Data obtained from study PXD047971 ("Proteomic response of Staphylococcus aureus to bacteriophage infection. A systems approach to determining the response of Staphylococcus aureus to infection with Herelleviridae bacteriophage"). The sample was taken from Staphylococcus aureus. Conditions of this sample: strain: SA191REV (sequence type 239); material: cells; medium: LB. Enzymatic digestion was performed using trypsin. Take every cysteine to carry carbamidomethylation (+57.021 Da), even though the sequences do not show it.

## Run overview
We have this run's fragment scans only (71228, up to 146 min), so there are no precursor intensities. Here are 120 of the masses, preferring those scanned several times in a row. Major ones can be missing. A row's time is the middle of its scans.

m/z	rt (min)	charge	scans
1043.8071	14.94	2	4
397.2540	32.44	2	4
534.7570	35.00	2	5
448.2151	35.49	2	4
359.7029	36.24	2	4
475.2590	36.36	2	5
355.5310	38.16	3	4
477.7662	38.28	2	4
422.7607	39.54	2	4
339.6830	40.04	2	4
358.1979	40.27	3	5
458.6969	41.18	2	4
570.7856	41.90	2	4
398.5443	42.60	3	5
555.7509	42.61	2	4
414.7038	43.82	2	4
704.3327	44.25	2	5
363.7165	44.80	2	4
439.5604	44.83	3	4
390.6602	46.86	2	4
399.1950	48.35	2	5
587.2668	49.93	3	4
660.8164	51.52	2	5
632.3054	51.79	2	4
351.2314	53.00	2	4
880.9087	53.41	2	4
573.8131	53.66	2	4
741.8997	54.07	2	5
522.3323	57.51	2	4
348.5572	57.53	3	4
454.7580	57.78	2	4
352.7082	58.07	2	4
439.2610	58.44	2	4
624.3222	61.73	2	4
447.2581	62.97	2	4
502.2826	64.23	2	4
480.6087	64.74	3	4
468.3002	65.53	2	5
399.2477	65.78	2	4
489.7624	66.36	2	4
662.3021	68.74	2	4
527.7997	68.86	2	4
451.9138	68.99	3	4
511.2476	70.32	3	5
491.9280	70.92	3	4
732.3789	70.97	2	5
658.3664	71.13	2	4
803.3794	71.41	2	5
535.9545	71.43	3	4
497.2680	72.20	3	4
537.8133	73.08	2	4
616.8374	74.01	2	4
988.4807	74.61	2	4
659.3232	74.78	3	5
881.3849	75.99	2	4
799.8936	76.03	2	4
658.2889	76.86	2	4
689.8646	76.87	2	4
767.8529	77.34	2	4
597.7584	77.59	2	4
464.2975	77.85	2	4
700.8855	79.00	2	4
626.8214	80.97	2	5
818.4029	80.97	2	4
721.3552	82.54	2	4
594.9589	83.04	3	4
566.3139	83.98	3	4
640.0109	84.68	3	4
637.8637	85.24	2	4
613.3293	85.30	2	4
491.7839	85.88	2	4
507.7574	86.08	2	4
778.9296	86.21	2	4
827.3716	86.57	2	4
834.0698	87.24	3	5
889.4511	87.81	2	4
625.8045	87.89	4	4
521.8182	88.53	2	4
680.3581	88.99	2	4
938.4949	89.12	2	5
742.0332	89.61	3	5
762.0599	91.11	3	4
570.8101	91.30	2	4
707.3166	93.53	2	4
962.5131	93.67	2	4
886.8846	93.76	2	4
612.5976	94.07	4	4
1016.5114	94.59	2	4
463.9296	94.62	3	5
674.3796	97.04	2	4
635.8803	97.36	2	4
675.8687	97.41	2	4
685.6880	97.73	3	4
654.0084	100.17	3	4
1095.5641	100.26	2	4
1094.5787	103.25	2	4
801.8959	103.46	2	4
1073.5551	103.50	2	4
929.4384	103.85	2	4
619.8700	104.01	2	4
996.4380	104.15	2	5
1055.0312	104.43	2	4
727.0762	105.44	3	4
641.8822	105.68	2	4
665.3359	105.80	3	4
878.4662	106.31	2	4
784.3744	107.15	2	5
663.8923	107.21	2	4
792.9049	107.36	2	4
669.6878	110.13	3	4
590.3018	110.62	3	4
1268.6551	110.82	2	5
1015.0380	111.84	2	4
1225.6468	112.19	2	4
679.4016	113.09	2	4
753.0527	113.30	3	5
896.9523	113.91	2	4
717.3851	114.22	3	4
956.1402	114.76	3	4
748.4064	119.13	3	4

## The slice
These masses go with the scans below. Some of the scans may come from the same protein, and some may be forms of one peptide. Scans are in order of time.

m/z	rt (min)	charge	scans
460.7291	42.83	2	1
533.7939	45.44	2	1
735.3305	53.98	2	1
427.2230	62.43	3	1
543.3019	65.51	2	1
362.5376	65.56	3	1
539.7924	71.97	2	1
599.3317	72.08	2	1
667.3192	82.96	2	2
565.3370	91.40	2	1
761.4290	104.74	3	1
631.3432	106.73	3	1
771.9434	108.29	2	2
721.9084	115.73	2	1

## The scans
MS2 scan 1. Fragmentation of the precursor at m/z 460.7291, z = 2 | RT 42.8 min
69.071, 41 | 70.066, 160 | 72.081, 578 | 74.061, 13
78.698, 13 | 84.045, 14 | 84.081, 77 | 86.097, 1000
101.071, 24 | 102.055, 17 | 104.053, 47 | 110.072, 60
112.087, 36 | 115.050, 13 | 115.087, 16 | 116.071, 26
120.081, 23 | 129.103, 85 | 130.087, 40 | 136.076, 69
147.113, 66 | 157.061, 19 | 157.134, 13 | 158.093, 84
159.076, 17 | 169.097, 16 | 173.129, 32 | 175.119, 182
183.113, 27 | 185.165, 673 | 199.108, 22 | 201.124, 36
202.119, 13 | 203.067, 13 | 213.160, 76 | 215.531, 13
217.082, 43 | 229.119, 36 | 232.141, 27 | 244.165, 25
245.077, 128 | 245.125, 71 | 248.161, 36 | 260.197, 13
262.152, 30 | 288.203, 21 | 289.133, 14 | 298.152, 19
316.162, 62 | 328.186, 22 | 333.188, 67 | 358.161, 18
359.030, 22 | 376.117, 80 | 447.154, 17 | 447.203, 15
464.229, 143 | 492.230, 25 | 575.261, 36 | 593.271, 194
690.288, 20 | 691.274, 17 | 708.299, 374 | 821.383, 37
Candidate: VIDEMASR, 99%
Source protein: Ribose-5-phosphate isomerase A (rpiA, P66694)
Ion assignments: 72.081 (Imm-V); 84.045 (Imm-E-H2O); 86.097 (Imm-L/I); 102.055 (Imm-E); 104.053 (Imm-M); 112.087 (Imm-R-NH3); 158.093 (y1-NH3); 159.076 (internal-AS); 175.119 (y1); 185.165 (a2); 201.124 (internal-ID-CO); 213.160 (b2); 217.082 (internal-DE-CO); 229.119 (internal-ID); 245.077 (internal-DE); 245.125 (y2-NH3); 262.152 (y2); 316.162 (y3-NH3); 328.186 (b3); 333.188 (y3); 358.161 (internal-IDE); 376.117 (internal-DEM); 447.154 (internal-DEMA); 447.203 (y4-NH3); 464.229 (y4); 575.261 (y5-H2O); 593.271 (y5); 690.288 (y6-H2O); 691.274 (y6-NH3); 708.299 (y6); 821.383 (y7)

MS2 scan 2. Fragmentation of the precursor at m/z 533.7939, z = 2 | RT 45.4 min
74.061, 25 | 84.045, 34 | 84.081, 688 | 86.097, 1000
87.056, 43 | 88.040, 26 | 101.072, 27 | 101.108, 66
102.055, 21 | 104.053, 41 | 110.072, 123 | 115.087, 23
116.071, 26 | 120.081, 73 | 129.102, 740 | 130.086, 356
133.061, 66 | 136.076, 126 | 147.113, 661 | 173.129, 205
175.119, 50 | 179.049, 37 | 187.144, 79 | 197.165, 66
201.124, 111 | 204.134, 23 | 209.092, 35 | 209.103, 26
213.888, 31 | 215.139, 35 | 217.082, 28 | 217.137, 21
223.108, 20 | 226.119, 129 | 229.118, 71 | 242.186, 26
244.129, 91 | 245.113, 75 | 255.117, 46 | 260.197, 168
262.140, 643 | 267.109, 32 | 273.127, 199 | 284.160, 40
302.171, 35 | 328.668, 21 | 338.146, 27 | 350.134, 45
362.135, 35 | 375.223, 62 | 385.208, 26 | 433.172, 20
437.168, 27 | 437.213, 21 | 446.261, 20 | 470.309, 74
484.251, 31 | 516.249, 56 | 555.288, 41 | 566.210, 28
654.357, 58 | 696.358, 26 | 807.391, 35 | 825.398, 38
Candidate: KIESYADIK, 99%
Source protein: Ribose-5-phosphate isomerase A (rpiA, P66694)
Ion assignments: 84.045 (Imm-E-H2O); 84.081 (Imm-K-NH3); 86.097 (Imm-L/I); 88.040 (Imm-D); 101.108 (a1); 102.055 (Imm-E); 129.102 (y1-H2O); 130.086 (y1-NH3); 136.076 (Imm-Y); 147.113 (y1); 242.186 (b2); 260.197 (y2); 350.134 (internal-YAD); 375.223 (y3); 437.168 (internal-SYAD); 446.261 (y4); 696.358 (y6); 807.391 (b7); 825.398 (y7)

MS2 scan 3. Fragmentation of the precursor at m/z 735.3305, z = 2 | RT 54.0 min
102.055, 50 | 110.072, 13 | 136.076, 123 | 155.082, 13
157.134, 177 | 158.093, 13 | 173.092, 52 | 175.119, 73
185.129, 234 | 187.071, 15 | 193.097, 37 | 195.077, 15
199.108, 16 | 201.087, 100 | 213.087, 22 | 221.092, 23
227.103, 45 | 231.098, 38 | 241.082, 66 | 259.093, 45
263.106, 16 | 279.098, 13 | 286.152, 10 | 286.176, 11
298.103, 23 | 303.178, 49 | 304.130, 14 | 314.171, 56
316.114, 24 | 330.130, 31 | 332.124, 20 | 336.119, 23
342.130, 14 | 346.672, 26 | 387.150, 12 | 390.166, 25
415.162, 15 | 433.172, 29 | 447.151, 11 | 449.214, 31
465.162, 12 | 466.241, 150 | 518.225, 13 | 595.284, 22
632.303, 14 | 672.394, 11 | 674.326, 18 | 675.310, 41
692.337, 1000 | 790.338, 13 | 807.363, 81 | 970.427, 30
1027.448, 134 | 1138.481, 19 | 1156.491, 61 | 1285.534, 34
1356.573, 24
Candidate: IAEEGYDPEYGAR, 99%
Source protein: ATP-dependent Clp protease ATP-binding subunit ClpC (clpC, Q99W78)
Ion assignments: 102.055 (Imm-E); 136.076 (Imm-Y); 157.134 (a2); 158.093 (y1-NH3); 173.092 (internal-AE-CO); 175.119 (y1); 185.129 (b2); 187.071 (internal-EG); 193.097 (internal-GY-CO); 199.108 (internal-PE-CO); 201.087 (internal-AE); 213.087 (internal-DP); 221.092 (internal-GY); 227.103 (internal-PE); 231.098 (internal-EE-CO); 241.082 (internal-EE-H2O); 259.093 (internal-EE); 279.098 (internal-YD); 286.152 (y3-NH3); 286.176 (a3); 298.103 (internal-EEG-H2O); 303.178 (y3); 314.171 (b3); 316.114 (internal-EEG); 330.130 (internal-AEE); 336.119 (internal-GYD); 342.130 (internal-DPE); 346.672 (y6^2+); 387.150 (internal-AEEG); 390.166 (internal-PEY); 433.172 (internal-GYDP); 449.214 (y4-NH3); 465.162 (internal-EGYD); 466.241 (y4); 518.225 (internal-PEYGA); 595.284 (y5); 674.326 (y6-H2O); 675.310 (y6-NH3); 692.337 (y6); 790.338 (y7-NH3); 807.363 (y7); 970.427 (y8); 1027.448 (y9); 1138.481 (y10-H2O); 1156.491 (y10); 1285.534 (y11); 1356.573 (y12)

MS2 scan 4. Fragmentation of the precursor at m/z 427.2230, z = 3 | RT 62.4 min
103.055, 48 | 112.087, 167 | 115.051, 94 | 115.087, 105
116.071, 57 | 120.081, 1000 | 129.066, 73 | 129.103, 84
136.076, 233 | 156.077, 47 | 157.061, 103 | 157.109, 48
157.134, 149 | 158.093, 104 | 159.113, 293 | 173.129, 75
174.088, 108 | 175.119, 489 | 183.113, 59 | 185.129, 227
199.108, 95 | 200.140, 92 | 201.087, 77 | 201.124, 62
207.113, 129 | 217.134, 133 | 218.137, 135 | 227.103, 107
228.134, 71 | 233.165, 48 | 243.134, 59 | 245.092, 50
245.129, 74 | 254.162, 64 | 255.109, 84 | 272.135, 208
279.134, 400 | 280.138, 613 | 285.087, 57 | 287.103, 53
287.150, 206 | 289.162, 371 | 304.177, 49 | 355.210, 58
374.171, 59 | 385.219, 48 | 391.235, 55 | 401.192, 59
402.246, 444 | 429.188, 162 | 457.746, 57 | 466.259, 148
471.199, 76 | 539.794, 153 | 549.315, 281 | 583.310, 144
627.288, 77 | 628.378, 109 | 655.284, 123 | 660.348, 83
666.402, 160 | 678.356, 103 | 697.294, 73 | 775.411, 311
Candidate: NSFRPEFLNR, 99%
Source protein: ATP-dependent Clp protease ATP-binding subunit ClpC (clpC, Q99W78)
Ion assignments: 112.087 (Imm-R-NH3); 120.081 (Imm-F); 157.109 (y1-H2O); 158.093 (y1-NH3); 174.088 (a2); 175.119 (y1); 199.108 (internal-PE-CO); 200.140 (internal-LN-CO); 227.103 (internal-PE); 228.134 (internal-LN); 254.162 (internal-RP); 272.135 (y2-NH3); 289.162 (y2); 304.177 (internal-FR); 374.171 (internal-PEF); 385.219 (y3-NH3); 402.246 (y3); 457.746 (y7-NH3^2+); 466.259 (y7^2+); 539.794 (y8^2+); 549.315 (y4); 583.310 (y9^2+); 660.348 (y5-H2O); 678.356 (y5); 775.411 (y6)

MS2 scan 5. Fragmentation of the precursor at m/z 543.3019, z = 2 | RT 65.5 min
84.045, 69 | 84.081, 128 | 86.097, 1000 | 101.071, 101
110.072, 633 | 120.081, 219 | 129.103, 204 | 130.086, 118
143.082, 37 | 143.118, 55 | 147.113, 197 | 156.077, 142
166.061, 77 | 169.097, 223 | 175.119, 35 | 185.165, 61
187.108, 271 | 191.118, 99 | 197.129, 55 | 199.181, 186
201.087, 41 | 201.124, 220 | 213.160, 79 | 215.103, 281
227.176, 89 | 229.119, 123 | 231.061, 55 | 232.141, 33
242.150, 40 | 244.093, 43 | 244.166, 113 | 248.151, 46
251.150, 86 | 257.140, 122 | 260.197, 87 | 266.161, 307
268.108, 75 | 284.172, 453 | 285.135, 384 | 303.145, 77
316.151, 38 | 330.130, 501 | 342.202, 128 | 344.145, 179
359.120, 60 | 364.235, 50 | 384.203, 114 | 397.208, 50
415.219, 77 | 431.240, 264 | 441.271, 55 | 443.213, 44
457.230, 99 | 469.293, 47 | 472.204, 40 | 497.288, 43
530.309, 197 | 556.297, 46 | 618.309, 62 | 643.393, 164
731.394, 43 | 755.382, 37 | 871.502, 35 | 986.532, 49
Candidate: VDDIIVFHK, 99%
Source protein: ATP-dependent Clp protease ATP-binding subunit ClpC (clpC, Q99W78)
Ion assignments: 84.081 (Imm-K-NH3); 86.097 (Imm-L/I); 110.072 (Imm-H); 120.081 (Imm-F); 129.103 (y1-H2O); 130.086 (y1-NH3); 147.113 (y1); 185.165 (internal-IV-CO); 187.108 (a2); 199.181 (internal-II-CO); 201.124 (internal-DI-CO); 213.160 (internal-IV); 215.103 (b2); 227.176 (internal-II); 229.119 (internal-DI); 231.061 (internal-DD); 257.140 (internal-FH-CO); 266.161 (y2-H2O); 284.172 (y2); 285.135 (internal-FH); 330.130 (b3); 342.202 (internal-DII); 344.145 (internal-DDI); 384.203 (internal-VFH); 415.219 (a4); 431.240 (y3); 441.271 (internal-DIIV); 443.213 (b4); 457.230 (internal-DDII); 497.288 (internal-IVFH); 530.309 (y4); 556.297 (b5); 643.393 (y5); 871.502 (y7); 986.532 (y8)

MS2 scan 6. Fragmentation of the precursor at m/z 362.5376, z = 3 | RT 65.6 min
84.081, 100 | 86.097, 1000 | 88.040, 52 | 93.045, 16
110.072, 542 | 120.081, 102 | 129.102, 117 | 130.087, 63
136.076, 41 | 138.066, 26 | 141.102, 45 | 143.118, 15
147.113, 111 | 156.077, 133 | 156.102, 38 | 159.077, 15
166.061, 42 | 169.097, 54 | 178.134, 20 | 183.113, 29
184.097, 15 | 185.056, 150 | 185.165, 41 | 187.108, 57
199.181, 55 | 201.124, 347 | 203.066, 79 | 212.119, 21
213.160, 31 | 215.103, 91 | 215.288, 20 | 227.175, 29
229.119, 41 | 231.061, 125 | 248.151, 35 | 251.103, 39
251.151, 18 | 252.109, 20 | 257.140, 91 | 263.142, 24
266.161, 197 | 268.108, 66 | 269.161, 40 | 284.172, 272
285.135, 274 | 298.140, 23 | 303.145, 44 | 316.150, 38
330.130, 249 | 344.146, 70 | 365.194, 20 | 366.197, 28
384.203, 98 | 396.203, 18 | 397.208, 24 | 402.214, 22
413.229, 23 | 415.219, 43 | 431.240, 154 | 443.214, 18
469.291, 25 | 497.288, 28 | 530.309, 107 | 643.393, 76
Same neutral mass as scan 5, in a different charge state and at about the same time. Shared peaks include that scan's b2, b3, b4, y1, y2, y3, y4 and y5.
Candidate: VDDIIVFHK, 99%
Source protein: ATP-dependent Clp protease ATP-binding subunit ClpC (clpC, Q99W78)
Ion assignments: 84.081 (Imm-K-NH3); 86.097 (Imm-L/I); 88.040 (Imm-D); 110.072 (Imm-H); 120.081 (Imm-F); 129.102 (y1-H2O); 130.087 (y1-NH3); 147.113 (y1); 185.165 (internal-IV-CO); 187.108 (a2); 199.181 (internal-II-CO); 201.124 (internal-DI-CO); 203.066 (internal-DD-CO); 213.160 (internal-IV); 215.103 (b2); 227.175 (internal-II); 229.119 (internal-DI); 231.061 (internal-DD); 257.140 (internal-FH-CO); 266.161 (y2-H2O); 284.172 (y2); 285.135 (internal-FH); 330.130 (b3); 344.146 (internal-DDI); 384.203 (internal-VFH); 413.229 (y3-H2O); 415.219 (a4); 431.240 (y3); 443.214 (b4); 497.288 (internal-IVFH); 530.309 (y4); 643.393 (y5)

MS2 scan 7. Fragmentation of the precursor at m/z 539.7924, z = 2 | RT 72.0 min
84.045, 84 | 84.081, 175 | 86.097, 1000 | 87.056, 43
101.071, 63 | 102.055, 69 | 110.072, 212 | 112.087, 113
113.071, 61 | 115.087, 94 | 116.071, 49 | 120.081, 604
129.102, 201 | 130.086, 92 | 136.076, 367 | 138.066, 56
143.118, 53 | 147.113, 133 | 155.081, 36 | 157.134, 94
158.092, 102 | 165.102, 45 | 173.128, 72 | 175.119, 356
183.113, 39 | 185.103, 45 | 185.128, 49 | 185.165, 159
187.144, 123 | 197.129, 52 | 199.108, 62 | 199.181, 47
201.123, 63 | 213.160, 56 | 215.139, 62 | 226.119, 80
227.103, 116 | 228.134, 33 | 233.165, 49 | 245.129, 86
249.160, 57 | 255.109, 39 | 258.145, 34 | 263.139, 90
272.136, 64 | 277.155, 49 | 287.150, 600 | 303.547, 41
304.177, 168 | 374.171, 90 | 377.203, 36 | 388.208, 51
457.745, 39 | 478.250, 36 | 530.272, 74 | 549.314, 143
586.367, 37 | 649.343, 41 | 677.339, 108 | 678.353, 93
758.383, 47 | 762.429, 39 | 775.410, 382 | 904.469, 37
Relative to scan 4, the neutral mass is about 201.08 Da lighter. Recurring here: that scan's y1, y4, y5 and y6.
Candidate: FRPEFLNR, 98%
Source protein: ATP-dependent Clp protease ATP-binding subunit ClpC (clpC, Q99W78) (or a close relative)
Ion assignments: 84.045 (Imm-E-H2O); 86.097 (Imm-L/I); 87.056 (Imm-N); 102.055 (Imm-E); 112.087 (Imm-R-NH3); 120.081 (Imm-F); 158.092 (y1-NH3); 175.119 (y1); 199.108 (internal-PE-CO); 227.103 (internal-PE); 228.134 (internal-LN); 272.136 (y2-NH3); 287.150 (b2-NH3); 304.177 (b2); 374.171 (internal-PEF); 388.208 (y6^2+); 457.745 (y7-NH3^2+); 530.272 (b4); 549.314 (y4); 649.343 (a5); 677.339 (b5); 678.353 (y5); 758.383 (y6-NH3); 775.410 (y6); 904.469 (b7)

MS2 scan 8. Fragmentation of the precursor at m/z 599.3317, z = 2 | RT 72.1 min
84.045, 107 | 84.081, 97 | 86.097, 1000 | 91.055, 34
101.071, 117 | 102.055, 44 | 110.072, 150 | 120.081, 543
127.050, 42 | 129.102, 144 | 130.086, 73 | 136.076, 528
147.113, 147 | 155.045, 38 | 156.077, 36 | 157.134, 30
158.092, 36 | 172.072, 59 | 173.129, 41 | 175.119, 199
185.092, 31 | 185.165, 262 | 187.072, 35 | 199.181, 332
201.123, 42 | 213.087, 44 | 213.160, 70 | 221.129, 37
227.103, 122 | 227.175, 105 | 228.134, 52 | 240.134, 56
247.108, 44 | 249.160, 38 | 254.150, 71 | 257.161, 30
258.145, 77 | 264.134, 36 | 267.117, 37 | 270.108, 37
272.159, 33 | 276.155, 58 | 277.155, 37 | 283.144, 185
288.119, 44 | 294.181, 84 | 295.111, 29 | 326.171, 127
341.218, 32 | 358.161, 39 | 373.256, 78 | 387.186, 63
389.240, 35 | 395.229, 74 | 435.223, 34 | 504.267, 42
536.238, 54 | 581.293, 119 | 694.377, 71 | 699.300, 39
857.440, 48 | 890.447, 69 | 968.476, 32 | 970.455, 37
Candidate: IVQYLGETFK, 99%
Source protein: Ribose-5-phosphate isomerase A (rpiA, P66694)
Ion assignments: 84.045 (Imm-E-H2O); 84.081 (Imm-K-NH3); 86.097 (Imm-L/I); 101.071 (Imm-Q); 102.055 (Imm-E); 120.081 (Imm-F); 129.102 (y1-H2O); 130.086 (y1-NH3); 136.076 (Imm-Y); 147.113 (y1); 185.165 (a2); 187.072 (internal-GE); 213.160 (b2); 228.134 (internal-VQ); 270.108 (internal-GET-H2O); 277.155 (y2-NH3); 288.119 (internal-GET); 294.181 (y2); 341.218 (b3); 395.229 (y3); 581.293 (y5); 694.377 (y6); 857.440 (y7); 968.476 (y8-NH3)

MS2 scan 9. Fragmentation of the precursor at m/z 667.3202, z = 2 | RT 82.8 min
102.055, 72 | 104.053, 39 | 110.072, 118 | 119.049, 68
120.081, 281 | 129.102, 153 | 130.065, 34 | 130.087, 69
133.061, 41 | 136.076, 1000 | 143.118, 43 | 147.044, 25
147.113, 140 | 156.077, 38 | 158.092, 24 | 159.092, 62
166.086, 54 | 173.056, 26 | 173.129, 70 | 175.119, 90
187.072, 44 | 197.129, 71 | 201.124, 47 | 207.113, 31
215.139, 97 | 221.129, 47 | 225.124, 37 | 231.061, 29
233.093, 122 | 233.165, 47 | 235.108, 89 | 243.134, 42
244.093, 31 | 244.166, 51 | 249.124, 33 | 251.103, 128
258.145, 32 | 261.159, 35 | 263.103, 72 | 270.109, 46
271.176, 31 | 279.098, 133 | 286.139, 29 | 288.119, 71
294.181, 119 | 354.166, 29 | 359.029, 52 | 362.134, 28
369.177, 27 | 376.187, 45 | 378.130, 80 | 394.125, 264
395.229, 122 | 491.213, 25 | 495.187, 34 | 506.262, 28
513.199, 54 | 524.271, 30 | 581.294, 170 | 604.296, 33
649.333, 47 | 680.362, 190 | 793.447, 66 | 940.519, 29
Candidate: YDDFIVGETFK, 99%
Source protein: Uncharacterized protein ydem (ydeM, M1XK14)
Ion assignments: 102.055 (Imm-E); 120.081 (Imm-F); 129.102 (y1-H2O); 130.087 (y1-NH3); 136.076 (Imm-Y); 147.113 (y1); 187.072 (internal-GE); 221.129 (internal-TF-CO); 231.061 (internal-DD); 233.165 (internal-FI-CO); 235.108 (internal-DF-CO); 249.124 (internal-TF); 251.103 (a2); 261.159 (internal-FI); 263.103 (internal-DF); 270.109 (internal-GET-H2O); 279.098 (b2); 286.139 (internal-VGE); 288.119 (internal-GET); 294.181 (y2); 376.187 (internal-DFI); 378.130 (internal-DDF); 394.125 (b3); 395.229 (y3); 491.213 (internal-DDFI); 506.262 (y4-H2O); 524.271 (y4); 581.294 (y5); 680.362 (y6); 793.447 (y7); 940.519 (y8)

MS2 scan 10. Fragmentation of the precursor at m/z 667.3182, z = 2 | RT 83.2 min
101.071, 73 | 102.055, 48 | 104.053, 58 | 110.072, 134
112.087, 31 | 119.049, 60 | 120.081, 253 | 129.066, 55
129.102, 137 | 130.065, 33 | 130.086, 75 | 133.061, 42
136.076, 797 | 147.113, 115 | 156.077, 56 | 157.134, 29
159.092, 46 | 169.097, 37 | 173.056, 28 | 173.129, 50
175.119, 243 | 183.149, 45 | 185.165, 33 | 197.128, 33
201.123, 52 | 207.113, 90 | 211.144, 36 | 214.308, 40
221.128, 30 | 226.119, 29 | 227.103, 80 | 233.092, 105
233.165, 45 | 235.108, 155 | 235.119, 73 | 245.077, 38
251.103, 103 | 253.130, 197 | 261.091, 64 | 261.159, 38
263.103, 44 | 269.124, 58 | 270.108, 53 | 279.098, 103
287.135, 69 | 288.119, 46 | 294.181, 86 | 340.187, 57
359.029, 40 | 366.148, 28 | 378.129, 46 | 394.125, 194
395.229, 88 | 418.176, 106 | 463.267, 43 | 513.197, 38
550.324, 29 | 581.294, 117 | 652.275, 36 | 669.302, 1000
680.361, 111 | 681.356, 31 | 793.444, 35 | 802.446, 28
Same precursor as scan 9 and at about the same time. Shared peaks include that scan's b2, b3, y1, y2, y3, y5, y6 and y7.
Candidate: YDDFIVGETFK, 99%
Source protein: Uncharacterized protein ydem (ydeM, M1XK14)
Ion assignments: 102.055 (Imm-E); 120.081 (Imm-F); 129.102 (y1-H2O); 130.086 (y1-NH3); 136.076 (Imm-Y); 147.113 (y1); 251.103 (a2); 261.091 (b2-H2O); 270.108 (internal-GET-H2O); 279.098 (b2); 288.119 (internal-GET); 294.181 (y2); 378.129 (internal-DDF); 394.125 (b3); 395.229 (y3); 581.294 (y5); 680.361 (y6); 793.444 (y7)

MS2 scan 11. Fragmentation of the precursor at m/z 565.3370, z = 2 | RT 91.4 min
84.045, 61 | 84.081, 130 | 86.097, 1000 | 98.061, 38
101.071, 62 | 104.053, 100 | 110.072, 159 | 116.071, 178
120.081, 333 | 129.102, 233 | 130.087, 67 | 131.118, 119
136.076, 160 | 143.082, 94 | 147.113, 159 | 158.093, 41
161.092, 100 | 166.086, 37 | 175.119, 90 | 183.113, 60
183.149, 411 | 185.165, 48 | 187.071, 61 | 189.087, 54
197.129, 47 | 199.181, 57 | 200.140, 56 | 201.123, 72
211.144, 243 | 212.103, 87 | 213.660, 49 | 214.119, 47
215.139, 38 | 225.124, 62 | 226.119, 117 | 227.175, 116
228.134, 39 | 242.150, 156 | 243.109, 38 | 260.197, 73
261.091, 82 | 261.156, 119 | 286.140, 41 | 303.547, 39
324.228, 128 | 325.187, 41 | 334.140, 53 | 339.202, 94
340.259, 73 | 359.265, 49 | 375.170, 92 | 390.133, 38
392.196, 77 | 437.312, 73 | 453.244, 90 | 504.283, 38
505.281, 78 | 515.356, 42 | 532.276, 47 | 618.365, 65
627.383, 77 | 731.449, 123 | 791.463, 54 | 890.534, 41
Candidate: STPILLLMNK, 99%
Source protein: Thioredoxin (trxA_2, W8U0N0)
Ion assignments: 84.081 (Imm-K-NH3); 86.097 (Imm-L/I); 104.053 (Imm-M); 129.102 (y1-H2O); 130.087 (y1-NH3); 147.113 (y1); 161.092 (a2); 189.087 (b2); 261.156 (y2); 286.140 (b3); 324.228 (internal-PIL); 340.259 (internal-ILL); 375.170 (y3-NH3); 392.196 (y3); 437.312 (internal-PILL); 505.281 (y4); 618.365 (y5); 731.449 (y6)

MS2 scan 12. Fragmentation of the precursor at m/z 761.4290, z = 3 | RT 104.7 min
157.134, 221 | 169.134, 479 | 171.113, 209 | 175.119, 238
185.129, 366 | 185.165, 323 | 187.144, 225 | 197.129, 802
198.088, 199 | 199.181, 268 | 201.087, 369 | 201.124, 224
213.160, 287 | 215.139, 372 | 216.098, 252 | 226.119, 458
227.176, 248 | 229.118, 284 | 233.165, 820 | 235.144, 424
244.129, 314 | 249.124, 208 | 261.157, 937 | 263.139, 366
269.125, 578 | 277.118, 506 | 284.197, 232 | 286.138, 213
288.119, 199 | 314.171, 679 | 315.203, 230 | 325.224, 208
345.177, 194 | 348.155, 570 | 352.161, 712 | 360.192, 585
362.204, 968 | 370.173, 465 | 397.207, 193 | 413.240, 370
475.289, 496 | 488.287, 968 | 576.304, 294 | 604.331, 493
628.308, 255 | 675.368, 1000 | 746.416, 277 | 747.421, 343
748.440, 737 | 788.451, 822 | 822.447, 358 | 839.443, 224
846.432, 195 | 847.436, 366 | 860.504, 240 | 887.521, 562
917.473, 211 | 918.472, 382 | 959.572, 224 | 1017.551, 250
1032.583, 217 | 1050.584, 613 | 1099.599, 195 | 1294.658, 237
Candidate: FIKPVYPGNTLYVIAEITNK isolated at M+2, 90%
Source protein: Uncharacterized protein ydem (ydeM, M1XK14)
Ion assignments: 233.165 (a2); 235.144 (b4-NH3^2+); 244.129 (y2-NH3); 261.157 (b2); 269.125 (internal-PGN); 284.197 (internal-VIA); 314.171 (internal-IAE); 325.224 (internal-KPV); 345.177 (y3-NH3); 360.192 (internal-PVY); 362.204 (y3); 370.173 (internal-PGNT); 413.240 (internal-VIAE); 475.289 (y4); 488.287 (internal-KPVY); 604.331 (y5); 628.308 (internal-PVYPGN); 675.368 (y6); 748.440 (b6); 788.451 (y7); 839.443 (y15-H2O^2+); 887.521 (y8); 1032.583 (y9-H2O); 1050.584 (y9); 1099.599 (b10-H2O)

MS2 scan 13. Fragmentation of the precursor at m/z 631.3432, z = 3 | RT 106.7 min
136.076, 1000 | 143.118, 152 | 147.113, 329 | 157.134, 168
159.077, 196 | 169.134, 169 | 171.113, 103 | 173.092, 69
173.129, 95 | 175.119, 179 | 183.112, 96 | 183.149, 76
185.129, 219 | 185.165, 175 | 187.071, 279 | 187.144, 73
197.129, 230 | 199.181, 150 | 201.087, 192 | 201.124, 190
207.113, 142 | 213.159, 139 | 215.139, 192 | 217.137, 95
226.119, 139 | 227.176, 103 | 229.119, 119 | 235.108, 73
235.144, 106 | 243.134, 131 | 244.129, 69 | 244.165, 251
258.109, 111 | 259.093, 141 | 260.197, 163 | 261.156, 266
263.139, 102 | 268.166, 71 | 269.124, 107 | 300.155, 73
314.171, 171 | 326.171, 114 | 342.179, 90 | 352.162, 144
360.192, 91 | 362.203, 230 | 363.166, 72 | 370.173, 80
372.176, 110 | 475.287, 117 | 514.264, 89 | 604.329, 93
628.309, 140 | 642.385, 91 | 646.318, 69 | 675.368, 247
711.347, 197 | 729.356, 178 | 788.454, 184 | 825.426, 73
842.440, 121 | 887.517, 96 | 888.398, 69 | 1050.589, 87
Candidate: PVYPGNTLYVIAEITNK, 99%
Source protein: Uncharacterized protein ydem (ydeM, M1XK14)
Ion assignments: 136.076 (Imm-Y); 147.113 (y1); 157.134 (internal-IA-CO); 169.134 (a2); 173.092 (y3-NH3^2+); 185.129 (internal-IA); 185.165 (internal-VI-CO); 187.144 (internal-TL-CO); 197.129 (b2); 201.087 (internal-AE); 213.159 (internal-VI); 215.139 (internal-TL); 235.144 (internal-VY-CO); 243.134 (internal-EI); 244.129 (y2-NH3); 261.156 (y2); 263.139 (internal-VY); 269.124 (internal-PGN); 314.171 (internal-IAE); 342.179 (b3-H2O); 360.192 (b3); 362.203 (y3); 370.173 (internal-PGNT); 475.287 (y4); 514.264 (b5); 604.329 (y5); 628.309 (b6); 646.318 (internal-PGNTLY); 675.368 (y6); 711.347 (b7-H2O); 729.356 (b7); 788.454 (y7); 842.440 (b8); 887.517 (y8); 1050.589 (y9)

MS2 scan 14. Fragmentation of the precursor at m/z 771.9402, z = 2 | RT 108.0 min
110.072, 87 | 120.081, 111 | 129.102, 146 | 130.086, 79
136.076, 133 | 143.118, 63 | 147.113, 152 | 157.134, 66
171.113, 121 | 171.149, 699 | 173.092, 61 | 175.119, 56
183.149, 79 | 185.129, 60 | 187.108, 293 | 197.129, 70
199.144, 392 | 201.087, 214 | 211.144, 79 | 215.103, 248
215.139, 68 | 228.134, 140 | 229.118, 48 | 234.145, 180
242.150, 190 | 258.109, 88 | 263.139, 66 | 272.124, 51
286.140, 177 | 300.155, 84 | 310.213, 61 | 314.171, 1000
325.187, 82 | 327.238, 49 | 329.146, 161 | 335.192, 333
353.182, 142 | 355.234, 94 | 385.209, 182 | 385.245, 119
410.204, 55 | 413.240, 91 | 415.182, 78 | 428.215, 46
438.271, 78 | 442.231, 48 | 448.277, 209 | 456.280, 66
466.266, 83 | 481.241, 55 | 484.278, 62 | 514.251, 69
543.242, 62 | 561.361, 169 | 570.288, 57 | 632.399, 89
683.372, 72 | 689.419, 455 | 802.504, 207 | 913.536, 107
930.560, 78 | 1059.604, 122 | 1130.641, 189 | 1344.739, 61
Candidate: VVDVAEQIGALLTSK, 99%
Source protein: Glyceraldehyde-3-phosphate dehydrogenase 2 (gapA2, P64180)
Ion assignments: 129.102 (y1-H2O); 130.086 (y1-NH3); 143.118 (internal-VA-CO); 147.113 (y1); 157.134 (internal-AL-CO); 171.113 (internal-VA); 171.149 (a2); 173.092 (internal-AE-CO); 185.129 (internal-AL); 187.108 (internal-VD-CO); 197.129 (internal-LT-H2O); 199.144 (b2); 201.087 (internal-AE); 215.103 (internal-VD); 215.139 (internal-LT); 234.145 (y2); 242.150 (internal-QI); 258.109 (internal-EQ); 286.140 (internal-DVA); 300.155 (internal-VAE); 314.171 (b3); 329.146 (internal-AEQ); 335.192 (y3); 355.234 (internal-IGAL); 385.209 (internal-VDVA); 385.245 (a4); 413.240 (b4); 415.182 (internal-DVAE); 428.215 (internal-VAEQ); 442.231 (internal-AEQI); 448.277 (y4); 456.280 (a5); 466.266 (b5-H2O); 484.278 (b5); 561.361 (y5); 632.399 (y6); 689.419 (y7); 802.504 (y8); 913.536 (y9-NH3); 930.560 (y9); 1059.604 (y10); 1130.641 (y11); 1344.739 (y13)

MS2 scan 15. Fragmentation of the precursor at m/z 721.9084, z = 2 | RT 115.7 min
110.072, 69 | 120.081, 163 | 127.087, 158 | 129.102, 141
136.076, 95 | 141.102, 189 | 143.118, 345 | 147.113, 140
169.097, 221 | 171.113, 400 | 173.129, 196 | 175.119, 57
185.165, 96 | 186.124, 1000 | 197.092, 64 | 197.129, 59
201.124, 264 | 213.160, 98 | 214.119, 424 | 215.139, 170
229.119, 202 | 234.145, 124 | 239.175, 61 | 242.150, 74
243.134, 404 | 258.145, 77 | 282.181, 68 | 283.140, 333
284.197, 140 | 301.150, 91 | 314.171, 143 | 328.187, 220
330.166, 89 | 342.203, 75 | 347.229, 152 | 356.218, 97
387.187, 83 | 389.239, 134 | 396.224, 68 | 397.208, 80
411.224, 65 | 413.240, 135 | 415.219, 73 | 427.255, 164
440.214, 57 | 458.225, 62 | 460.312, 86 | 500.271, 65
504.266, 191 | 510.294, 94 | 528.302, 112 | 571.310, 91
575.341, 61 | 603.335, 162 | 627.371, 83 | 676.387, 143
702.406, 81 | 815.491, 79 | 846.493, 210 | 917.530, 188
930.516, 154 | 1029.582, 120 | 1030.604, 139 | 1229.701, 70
Candidate: NVSLVDLVVDLEK, 99%
Source protein: Glyceraldehyde-3-phosphate dehydrogenase 2 (gapA2, P64180)
Ion assignments: 129.102 (y1-H2O); 147.113 (y1); 186.124 (a2); 197.092 (b2-NH3); 214.119 (b2); 258.145 (y2-H2O); 283.140 (b3-H2O); 301.150 (b3); 314.171 (internal-VVD); 328.187 (internal-LVD); 389.239 (y3); 396.224 (b4-H2O); 397.208 (b4-NH3); 415.219 (internal-SLVD); 427.255 (internal-VDLV); 504.266 (y4); 603.335 (y5); 702.406 (y6); 815.491 (y7); 930.516 (y8); 1029.582 (y9); 1229.701 (y11)
Likely co-fragmented peptide: AVLELAGITDILSK, charge 2, m/z 721.93; its peaks: 171.113 (b2); 234.145 (y2); 284.197 (b3); 347.229 (y3); 413.240 (b4); 460.312 (y4); 575.341 (y5); 676.387 (y6); 846.493 (y8); 917.530 (y9)

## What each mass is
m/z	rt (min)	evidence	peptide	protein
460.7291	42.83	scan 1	VIDEMASR	rpiA
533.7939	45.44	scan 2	KIESYADIK	rpiA
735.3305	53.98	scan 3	IAEEGYDPEYGAR	clpC
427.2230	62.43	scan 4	NSFRPEFLNR	clpC
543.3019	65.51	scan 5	VDDIIVFHK	clpC
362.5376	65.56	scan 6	VDDIIVFHK	clpC
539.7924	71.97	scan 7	FRPEFLNR	clpC (or a close relative)
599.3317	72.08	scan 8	IVQYLGETFK	rpiA
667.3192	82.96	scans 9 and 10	YDDFIVGETFK	ydeM
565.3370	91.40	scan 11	STPILLLMNK	Thioredoxin (W8U0N0)
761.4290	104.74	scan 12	FIKPVYPGNTLYVIAEITNK isolated at M+2	ydeM
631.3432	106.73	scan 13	PVYPGNTLYVIAEITNK	ydeM
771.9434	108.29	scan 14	VVDVAEQIGALLTSK	gapA2
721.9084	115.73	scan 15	NVSLVDLVVDLEK	gapA2

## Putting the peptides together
- Scans 1, 2 and 8: 3 peptides of Ribose-5-phosphate isomerase A (rpiA, P66694). These scans cover residues 109-116, 126-135 and 151-159 of its 228 residues.
- Scans 3, 4, 5, 6 and 7: 4 peptides of ATP-dependent Clp protease ATP-binding subunit ClpC (clpC, Q99W78). These scans cover residues 695-713 and 751-763 of its 818 residues. 1 of the peptides could also come from a close relative.
- Scans 9, 10, 12 and 13: 3 peptides of Uncharacterized protein ydem (ydeM, M1XK14). These scans cover residues 3-13 and 87-106 of its 176 residues.
- Scans 14 and 15: 2 peptides of Glyceraldehyde-3-phosphate dehydrogenase 2 (gapA2, P64180). These scans cover residues 239-251 and 321-335 of its 341 residues.